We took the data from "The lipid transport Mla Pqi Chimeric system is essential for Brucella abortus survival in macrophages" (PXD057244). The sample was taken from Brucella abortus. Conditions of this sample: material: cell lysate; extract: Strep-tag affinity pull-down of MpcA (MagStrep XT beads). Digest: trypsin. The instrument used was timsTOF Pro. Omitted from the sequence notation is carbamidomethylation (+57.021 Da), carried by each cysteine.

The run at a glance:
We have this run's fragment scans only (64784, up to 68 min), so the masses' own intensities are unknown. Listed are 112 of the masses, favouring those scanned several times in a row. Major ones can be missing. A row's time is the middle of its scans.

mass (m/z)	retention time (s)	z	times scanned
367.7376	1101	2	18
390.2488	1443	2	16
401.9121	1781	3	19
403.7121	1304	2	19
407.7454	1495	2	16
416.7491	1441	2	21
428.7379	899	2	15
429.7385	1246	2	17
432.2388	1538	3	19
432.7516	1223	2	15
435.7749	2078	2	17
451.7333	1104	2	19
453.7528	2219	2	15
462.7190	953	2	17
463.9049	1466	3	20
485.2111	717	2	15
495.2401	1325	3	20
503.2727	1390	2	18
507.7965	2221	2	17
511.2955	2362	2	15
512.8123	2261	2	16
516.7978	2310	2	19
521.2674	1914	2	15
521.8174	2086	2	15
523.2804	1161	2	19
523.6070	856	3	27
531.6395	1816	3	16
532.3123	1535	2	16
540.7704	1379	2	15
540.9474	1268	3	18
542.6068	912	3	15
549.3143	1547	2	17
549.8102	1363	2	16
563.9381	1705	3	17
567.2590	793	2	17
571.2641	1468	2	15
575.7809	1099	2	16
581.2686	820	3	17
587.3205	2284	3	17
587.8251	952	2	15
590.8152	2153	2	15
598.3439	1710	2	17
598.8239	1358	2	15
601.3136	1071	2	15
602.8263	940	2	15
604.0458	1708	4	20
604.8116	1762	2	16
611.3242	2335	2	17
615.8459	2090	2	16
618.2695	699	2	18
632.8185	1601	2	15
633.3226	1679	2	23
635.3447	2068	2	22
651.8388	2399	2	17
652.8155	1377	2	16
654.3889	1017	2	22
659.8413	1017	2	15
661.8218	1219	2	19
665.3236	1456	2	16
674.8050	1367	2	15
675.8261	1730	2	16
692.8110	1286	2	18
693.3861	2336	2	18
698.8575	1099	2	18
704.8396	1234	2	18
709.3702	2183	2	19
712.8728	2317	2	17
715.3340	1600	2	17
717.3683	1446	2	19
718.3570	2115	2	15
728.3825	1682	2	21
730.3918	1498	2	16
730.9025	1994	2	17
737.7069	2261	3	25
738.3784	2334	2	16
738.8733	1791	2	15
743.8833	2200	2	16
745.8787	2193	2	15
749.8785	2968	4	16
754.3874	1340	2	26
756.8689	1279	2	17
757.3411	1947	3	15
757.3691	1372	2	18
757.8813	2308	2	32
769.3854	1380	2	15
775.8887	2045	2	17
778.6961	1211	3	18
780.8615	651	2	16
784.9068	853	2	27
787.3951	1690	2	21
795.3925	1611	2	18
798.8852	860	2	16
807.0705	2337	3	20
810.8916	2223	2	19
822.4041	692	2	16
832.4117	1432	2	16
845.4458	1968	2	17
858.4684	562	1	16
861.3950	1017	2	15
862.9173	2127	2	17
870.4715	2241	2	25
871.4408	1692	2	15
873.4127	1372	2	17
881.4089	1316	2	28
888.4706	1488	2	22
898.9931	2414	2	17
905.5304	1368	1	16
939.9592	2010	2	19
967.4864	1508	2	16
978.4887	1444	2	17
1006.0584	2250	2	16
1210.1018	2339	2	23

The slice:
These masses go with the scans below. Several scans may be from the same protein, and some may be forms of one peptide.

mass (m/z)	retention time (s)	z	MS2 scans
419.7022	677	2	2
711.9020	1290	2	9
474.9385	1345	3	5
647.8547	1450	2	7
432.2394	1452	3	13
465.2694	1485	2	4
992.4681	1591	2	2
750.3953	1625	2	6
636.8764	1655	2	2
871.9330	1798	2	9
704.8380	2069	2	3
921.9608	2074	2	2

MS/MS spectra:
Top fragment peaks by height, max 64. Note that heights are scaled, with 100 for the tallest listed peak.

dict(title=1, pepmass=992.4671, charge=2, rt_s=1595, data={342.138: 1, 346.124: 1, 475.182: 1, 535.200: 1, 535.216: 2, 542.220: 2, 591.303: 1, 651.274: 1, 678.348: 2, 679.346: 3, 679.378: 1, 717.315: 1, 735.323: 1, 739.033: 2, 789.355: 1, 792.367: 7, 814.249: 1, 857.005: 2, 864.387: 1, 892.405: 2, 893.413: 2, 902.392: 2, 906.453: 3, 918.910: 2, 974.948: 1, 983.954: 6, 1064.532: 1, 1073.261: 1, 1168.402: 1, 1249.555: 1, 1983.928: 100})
What each peak is:
1983.928  parent
792.367  b9
983.954  parent-NH3(2+)
906.453  y9
902.392  b10-H2O
678.348  y7
892.405  y19(2+)
717.315  b8-H2O
735.323  b8
591.303  y6
1064.532  y11
First choice: LSGAGSDFGQSAIDSGSVNSK
How sure: good, 90%
Other possibilities: none in contention

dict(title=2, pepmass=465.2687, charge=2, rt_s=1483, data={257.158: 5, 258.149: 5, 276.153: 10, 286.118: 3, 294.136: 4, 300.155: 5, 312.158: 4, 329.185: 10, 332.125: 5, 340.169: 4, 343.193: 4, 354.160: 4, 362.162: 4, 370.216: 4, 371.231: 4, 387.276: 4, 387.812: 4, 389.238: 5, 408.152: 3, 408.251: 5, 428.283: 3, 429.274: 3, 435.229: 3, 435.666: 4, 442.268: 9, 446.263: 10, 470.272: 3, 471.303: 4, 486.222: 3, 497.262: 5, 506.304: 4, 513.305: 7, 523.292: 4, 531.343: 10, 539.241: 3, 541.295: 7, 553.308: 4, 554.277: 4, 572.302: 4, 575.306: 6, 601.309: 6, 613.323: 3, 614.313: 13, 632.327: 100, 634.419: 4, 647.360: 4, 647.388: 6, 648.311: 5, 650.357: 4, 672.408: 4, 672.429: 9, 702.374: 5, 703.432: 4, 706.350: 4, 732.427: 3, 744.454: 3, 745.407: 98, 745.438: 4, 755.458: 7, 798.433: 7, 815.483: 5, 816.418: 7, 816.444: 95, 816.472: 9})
What each peak is:
632.327  y6
745.407  y7
816.444  y8
614.313  y6-H2O
276.153  y2
446.263  y4
513.305  a6
541.295  b6
798.433  y8-H2O
575.306  y5
389.238  y3
300.155  int. LGE
258.149  y2-H2O
523.292  b6-H2O
371.231  y3-H2O
First choice: IALGEGIEK
How sure: firm, 99%
Other possibilities: none in contention

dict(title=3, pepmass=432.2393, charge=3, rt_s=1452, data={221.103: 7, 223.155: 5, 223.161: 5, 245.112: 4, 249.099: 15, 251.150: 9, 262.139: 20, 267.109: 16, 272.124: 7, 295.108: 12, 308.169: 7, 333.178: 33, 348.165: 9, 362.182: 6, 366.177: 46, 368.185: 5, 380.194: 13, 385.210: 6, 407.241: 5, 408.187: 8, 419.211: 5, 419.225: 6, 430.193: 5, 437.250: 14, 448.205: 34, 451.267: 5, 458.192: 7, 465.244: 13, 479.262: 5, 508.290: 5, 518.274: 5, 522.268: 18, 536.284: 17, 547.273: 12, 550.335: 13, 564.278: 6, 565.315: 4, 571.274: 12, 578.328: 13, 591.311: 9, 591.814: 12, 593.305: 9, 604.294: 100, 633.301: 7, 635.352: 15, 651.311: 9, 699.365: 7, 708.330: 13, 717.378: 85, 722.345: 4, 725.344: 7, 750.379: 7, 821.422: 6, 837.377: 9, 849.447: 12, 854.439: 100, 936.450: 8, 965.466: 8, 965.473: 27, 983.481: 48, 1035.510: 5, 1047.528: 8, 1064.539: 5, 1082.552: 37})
What each peak is:
854.439  y8
604.294  y6
717.378  y7
983.481  y9
366.177  int. VEH
1082.552  y10
448.205  y4
333.178  y3
262.139  y2
267.109  int. EH
249.099  int. EH-H2O
550.335  a5
380.194  int. EHL
465.244  int. VVEH
578.328  b5
591.814  y11(2+) iso1
547.273  y5
591.311  y11(2+)
348.165  int. VEH-H2O
251.150  int. HL
965.466  y9-H2O
699.365  y7-H2O
272.124  int. GVD
362.182  int. EHL-H2O
385.210  int. LGVD
1064.539  y10-H2O
419.211  y8-NH3(2+)
407.241  int. HLGV
479.262  int. VEHL
430.193  y4-H2O
223.155  int. HL-CO
245.112  y2-NH3
First choice: IVVEHLGVDADK
How sure: firm, 99%
Other possibilities: none in contention

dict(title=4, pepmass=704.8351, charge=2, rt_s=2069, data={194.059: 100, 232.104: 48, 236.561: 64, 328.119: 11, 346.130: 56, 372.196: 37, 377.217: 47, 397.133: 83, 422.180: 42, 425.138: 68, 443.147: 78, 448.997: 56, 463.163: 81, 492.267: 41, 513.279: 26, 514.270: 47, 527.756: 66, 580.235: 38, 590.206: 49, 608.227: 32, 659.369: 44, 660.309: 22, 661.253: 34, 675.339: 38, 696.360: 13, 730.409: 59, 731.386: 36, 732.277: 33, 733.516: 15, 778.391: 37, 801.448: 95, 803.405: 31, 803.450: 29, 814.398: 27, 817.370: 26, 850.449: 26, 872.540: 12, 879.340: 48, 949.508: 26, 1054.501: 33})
What each peak is:
801.448  y9
443.147  b4-H2O
730.409  y8
346.130  b3
590.206  b5-H2O
879.340  b8
659.369  y7
661.253  b6-H2O
732.277  b7-H2O
608.227  b5
328.119  b3-H2O
First choice: EESDFAAEVAAAAK
How sure: good, 90%
Other possibilities: none in contention

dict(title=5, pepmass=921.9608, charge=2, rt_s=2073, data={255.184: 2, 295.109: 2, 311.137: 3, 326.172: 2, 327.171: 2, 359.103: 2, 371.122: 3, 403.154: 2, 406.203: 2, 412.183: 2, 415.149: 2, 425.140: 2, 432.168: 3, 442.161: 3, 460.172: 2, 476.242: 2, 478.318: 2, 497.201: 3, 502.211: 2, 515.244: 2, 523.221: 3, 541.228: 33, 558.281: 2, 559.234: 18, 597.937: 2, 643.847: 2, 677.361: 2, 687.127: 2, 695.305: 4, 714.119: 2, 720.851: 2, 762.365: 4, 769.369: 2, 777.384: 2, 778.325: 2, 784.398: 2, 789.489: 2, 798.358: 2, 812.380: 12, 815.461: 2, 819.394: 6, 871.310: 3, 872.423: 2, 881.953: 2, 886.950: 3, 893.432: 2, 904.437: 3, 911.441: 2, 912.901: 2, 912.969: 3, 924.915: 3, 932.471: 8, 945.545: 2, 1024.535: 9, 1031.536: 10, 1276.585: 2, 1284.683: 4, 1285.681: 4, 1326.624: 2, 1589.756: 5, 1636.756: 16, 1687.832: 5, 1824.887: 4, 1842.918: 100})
What each peak is: nothing assigned
First choice: no peptide assigned

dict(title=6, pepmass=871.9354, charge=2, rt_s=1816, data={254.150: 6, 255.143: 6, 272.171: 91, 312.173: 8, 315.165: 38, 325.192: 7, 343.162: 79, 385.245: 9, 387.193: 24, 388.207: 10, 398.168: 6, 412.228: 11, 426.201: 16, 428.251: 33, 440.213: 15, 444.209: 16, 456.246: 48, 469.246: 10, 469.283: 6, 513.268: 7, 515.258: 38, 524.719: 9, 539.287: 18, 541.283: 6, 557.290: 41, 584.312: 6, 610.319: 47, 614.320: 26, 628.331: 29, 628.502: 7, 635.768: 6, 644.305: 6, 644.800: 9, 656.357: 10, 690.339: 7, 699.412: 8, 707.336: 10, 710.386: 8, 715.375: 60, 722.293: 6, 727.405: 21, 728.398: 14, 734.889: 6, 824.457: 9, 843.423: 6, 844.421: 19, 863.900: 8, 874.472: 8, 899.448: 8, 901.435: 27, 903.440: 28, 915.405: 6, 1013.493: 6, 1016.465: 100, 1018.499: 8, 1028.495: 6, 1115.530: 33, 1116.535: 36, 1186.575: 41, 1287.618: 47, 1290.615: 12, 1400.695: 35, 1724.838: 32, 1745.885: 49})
What each peak is: nothing assigned
First choice: unidentified

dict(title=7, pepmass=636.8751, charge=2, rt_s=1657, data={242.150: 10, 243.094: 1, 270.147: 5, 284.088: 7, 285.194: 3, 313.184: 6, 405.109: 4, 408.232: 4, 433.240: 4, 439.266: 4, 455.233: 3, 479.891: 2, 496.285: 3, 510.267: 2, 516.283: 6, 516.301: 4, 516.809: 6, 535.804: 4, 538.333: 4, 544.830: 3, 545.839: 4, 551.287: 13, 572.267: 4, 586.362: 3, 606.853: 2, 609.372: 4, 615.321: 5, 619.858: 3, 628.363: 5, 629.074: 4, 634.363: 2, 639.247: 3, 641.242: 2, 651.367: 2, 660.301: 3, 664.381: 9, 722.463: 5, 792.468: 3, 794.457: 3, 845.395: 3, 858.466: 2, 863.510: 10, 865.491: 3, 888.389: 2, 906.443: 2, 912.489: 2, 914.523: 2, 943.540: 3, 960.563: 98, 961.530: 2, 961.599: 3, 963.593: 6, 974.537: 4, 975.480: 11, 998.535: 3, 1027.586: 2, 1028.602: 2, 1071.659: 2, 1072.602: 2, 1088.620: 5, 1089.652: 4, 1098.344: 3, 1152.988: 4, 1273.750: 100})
What each peak is:
960.563  y9
551.287  y5
863.510  y8
242.150  b3
664.381  y6
313.184  b4
628.363  parent-NH3(2+)
722.463  b8
1088.620  y11
609.372  b7
516.301  y10(2+)
535.804  y11-H2O(2+)
792.468  y7
285.194  a4
943.540  y9-NH3
1027.586  b11
First choice: AIGAPAKITGFAR
How sure: firm, 99%
Other possibilities: none in contention

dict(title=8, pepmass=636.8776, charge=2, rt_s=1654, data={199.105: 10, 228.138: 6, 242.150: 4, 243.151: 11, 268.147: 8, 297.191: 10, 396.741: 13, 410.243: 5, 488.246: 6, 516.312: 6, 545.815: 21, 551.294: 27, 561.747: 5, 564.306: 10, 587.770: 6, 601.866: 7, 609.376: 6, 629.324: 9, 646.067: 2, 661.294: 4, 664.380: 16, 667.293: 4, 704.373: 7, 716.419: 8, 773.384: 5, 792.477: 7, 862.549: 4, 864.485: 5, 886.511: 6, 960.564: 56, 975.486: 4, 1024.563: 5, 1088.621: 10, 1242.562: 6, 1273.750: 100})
The same precursor as scan 7 and at about the same time. Shared peaks include scan 7's b3, b7, y5, y6, y7, y9, y10(2+) and y11.
What each peak is:
960.564  y9
551.294  y5
664.380  y6
396.741  y7(2+)
297.191  int. PAK
1088.621  y11
792.477  y7
516.312  y10(2+)
609.376  b7
410.243  b5
242.150  b3
First choice: AIGAPAKITGFAR
How sure: firm, 99%
Other possibilities: none in contention

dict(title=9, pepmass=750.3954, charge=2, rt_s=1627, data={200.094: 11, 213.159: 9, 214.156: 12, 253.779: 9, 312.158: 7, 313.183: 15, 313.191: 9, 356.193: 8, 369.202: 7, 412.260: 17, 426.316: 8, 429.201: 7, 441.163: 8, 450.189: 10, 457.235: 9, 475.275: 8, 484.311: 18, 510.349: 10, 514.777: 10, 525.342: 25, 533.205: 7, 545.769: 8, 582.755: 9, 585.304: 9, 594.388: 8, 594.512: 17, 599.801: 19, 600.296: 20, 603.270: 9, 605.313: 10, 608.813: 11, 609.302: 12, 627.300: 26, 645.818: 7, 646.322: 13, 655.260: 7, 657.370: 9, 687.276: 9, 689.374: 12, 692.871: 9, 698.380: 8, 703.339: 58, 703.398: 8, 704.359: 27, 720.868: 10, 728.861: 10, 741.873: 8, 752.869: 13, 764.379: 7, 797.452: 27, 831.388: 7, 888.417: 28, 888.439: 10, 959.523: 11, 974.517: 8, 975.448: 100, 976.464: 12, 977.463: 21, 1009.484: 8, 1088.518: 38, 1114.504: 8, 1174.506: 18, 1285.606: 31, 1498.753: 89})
What each peak is:
975.448  y10
703.339  y7
1088.518  y11
888.417  y9
797.452  b8
525.342  b5
600.296  y12-NH3(2+)
599.801  y12-H2O(2+)
412.260  b4
646.322  y6
213.159  b2
457.235  y4-NH3
1009.484  b11-NH3
741.873  parent-NH3(2+)
831.388  y8
First choice: VIAQLSGQGGDALDR
How sure: firm, 99%
Other possibilities: none in contention

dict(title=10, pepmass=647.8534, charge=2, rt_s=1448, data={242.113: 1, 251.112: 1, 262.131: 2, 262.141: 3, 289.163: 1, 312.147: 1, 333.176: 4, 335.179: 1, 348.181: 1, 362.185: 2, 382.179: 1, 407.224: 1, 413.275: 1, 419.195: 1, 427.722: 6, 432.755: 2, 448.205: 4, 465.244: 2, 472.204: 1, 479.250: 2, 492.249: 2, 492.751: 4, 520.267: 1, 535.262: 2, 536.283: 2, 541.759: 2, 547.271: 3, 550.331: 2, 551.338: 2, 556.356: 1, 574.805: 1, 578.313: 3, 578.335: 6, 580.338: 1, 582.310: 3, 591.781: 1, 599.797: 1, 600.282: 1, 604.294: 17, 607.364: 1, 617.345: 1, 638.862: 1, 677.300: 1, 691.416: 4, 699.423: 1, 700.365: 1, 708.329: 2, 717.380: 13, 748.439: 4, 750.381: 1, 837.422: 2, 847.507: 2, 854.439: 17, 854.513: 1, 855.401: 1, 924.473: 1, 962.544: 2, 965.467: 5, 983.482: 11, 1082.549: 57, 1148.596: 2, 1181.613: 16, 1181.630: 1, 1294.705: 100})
Same neutral mass as scan 3, in a different charge state and at about the same time. Shared peaks include that scan's y3, y4, y5, y6, y7, y8, y9 and y10.
What each peak is:
1294.705  parent
1082.549  y10
854.439  y8
604.294  y6
1181.613  y11
717.380  y7
983.482  y9
578.335  b5
427.722  y8(2+)
965.467  y9-H2O
333.176  y3
748.439  b7
691.416  b6
448.205  y4
547.271  y5
582.310  y11-H2O(2+)
262.141  y2
1148.596  b11
492.249  y9(2+)
847.507  b8
837.422  y8-NH3
962.544  b9
465.244  int. VVEH
574.805  b11(2+)
First choice: IVVEHLGVDADK
How sure: firm, 99%
Other possibilities: none in contention

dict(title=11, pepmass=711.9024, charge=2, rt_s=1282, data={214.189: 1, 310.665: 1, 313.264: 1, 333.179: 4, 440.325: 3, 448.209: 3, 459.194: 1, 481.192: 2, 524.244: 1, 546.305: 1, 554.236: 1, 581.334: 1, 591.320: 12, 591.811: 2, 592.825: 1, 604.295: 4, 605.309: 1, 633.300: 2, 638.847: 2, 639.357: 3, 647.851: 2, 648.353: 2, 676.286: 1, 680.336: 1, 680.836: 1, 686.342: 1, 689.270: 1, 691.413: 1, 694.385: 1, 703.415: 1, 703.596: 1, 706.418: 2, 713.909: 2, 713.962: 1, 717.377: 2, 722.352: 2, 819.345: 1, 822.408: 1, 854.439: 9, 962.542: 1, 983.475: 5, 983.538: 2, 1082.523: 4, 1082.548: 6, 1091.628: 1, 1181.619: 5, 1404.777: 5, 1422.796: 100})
Relative to scan 3, this peptide measures about 128.09 Da heavier. The peaks in common include scan 3's y3, y4, y6, y7, y8, y9, y10 and y11(2+). Moved by the same mass: that scan's b5 to 706.418 (b6 here).
What each peak is:
1422.796  parent
591.320  y11(2+)
854.439  y8
1082.548  y10
983.475  y9
1181.619  y11
333.179  y3
604.295  y6
440.325  b4
448.209  y4
717.377  y7
706.418  b6
648.353  y12(2+) iso1
638.847  b12(2+)
647.851  y12(2+)
581.334  b11(2+)
313.264  a3
214.189  a2
First choice: KIVVEHLGVDADK
How sure: firm, 99%
Other possibilities: none in contention

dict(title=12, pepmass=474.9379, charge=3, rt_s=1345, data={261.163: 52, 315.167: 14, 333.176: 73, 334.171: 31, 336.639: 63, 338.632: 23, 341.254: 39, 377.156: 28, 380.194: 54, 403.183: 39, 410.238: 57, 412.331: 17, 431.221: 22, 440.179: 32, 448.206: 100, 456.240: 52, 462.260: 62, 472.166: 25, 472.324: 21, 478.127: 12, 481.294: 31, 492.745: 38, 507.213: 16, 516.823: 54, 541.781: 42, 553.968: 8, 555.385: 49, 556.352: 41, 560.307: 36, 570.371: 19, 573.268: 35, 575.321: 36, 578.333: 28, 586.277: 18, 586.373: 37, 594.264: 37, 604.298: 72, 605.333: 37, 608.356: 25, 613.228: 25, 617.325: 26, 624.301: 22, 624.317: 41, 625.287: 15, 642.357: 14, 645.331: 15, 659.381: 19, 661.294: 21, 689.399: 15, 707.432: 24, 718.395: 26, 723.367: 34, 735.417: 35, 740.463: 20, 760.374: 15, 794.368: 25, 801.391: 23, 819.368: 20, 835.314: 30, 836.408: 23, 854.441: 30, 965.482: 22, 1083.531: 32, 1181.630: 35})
Same neutral mass as scan 11, at another charge. Recurring here: scan 11's y3, y4, y6, y8 and y11.
What each peak is:
448.206  y4
333.176  y3
604.298  y6
380.194  int. EHL
541.781  y10(2+)
341.254  b3
1181.630  y11
854.441  y8
965.482  y9-H2O
689.399  b6-NH3
315.167  y3-H2O
First choice: KIVVEHLGVDADK
How sure: firm, 99%
Other possibilities: none in contention

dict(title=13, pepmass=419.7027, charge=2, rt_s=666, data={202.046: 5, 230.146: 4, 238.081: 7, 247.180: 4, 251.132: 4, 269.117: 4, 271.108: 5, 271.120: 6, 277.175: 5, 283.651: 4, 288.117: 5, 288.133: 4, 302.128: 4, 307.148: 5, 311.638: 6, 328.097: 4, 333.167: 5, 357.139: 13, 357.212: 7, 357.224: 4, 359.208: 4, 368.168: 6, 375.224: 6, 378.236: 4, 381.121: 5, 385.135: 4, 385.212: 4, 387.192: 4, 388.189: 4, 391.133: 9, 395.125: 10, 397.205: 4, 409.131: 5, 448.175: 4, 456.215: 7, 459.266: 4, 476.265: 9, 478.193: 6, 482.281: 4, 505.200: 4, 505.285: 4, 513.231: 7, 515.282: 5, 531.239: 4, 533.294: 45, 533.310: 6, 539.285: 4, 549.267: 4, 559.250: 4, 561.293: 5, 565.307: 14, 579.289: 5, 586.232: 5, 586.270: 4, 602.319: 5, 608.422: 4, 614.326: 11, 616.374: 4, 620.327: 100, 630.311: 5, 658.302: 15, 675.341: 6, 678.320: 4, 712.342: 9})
What each peak is: nothing assigned
First choice: no reliable match

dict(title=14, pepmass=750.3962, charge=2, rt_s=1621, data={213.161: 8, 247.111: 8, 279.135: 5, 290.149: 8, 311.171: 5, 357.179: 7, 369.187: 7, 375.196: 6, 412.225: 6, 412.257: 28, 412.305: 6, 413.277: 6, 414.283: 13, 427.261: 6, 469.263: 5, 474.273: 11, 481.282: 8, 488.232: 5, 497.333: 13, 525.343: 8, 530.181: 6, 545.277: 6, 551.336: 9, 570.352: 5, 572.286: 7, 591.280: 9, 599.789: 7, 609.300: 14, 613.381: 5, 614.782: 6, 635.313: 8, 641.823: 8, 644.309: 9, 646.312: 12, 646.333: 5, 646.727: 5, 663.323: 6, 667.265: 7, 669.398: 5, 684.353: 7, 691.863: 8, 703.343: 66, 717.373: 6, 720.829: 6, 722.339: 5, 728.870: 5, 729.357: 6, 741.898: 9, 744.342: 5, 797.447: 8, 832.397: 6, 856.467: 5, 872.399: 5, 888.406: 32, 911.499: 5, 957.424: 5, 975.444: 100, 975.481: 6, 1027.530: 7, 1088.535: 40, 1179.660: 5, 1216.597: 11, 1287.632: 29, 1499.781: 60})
Same precursor as scan 9 and at about the same time. Shared peaks include scan 9's b4, b5, b8, y6, y7, y9, y10 and y11.
What each peak is:
975.444  y10
703.343  y7
1499.781  parent
1088.535  y11
888.406  y9
1287.632  y13
412.257  b4
646.312  y6
1216.597  y12
474.273  y4
644.309  y13(2+)
635.313  y13-H2O(2+)
691.863  y14-H2O(2+)
797.447  b8
213.161  b2
290.149  y2
525.343  b5
357.179  int. GDAL
599.789  y12-H2O(2+)
488.232  y10(2+)
957.424  y10-H2O
911.499  b10
669.398  b7
First choice: VIAQLSGQGGDALDR
How sure: firm, 99%
Other possibilities: none in contention

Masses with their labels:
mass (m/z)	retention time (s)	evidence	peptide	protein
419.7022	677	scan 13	unassigned	-
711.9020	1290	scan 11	KIVVEHLGVDADK	acpP
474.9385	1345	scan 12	KIVVEHLGVDADK	acpP
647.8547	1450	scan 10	IVVEHLGVDADK	acpP
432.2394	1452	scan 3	IVVEHLGVDADK	acpP
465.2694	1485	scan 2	IALGEGIEK	tsf
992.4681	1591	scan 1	LSGAGSDFGQSAIDSGSVNSK	ABC transporter, permease protein (Q57G03)
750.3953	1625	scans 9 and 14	VIAQLSGQGGDALDR	ABC transporter, permease protein (Q57G03)
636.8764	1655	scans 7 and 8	AIGAPAKITGFAR	tsf
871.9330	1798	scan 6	unassigned	-
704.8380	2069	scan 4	EESDFAAEVAAAAK	tsf
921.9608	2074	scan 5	unassigned	-

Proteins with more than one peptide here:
- Scans 1, 9 and 14: 2 peptides of ABC transporter, permease protein (BruAb1_0008, Q57G03). These scans cover residues 38-73 of its 365 residues.
- Scans 2, 4, 7 and 8: 3 peptides of Elongation factor Ts (tsf, Q57CX8). These scans cover residues 269-304 of its 305 residues.
- Scans 3, 10, 11 and 12: 2 peptides of Acyl carrier protein (acpP, Q57EQ8). These scans cover residues 10-22 of its 78 residues.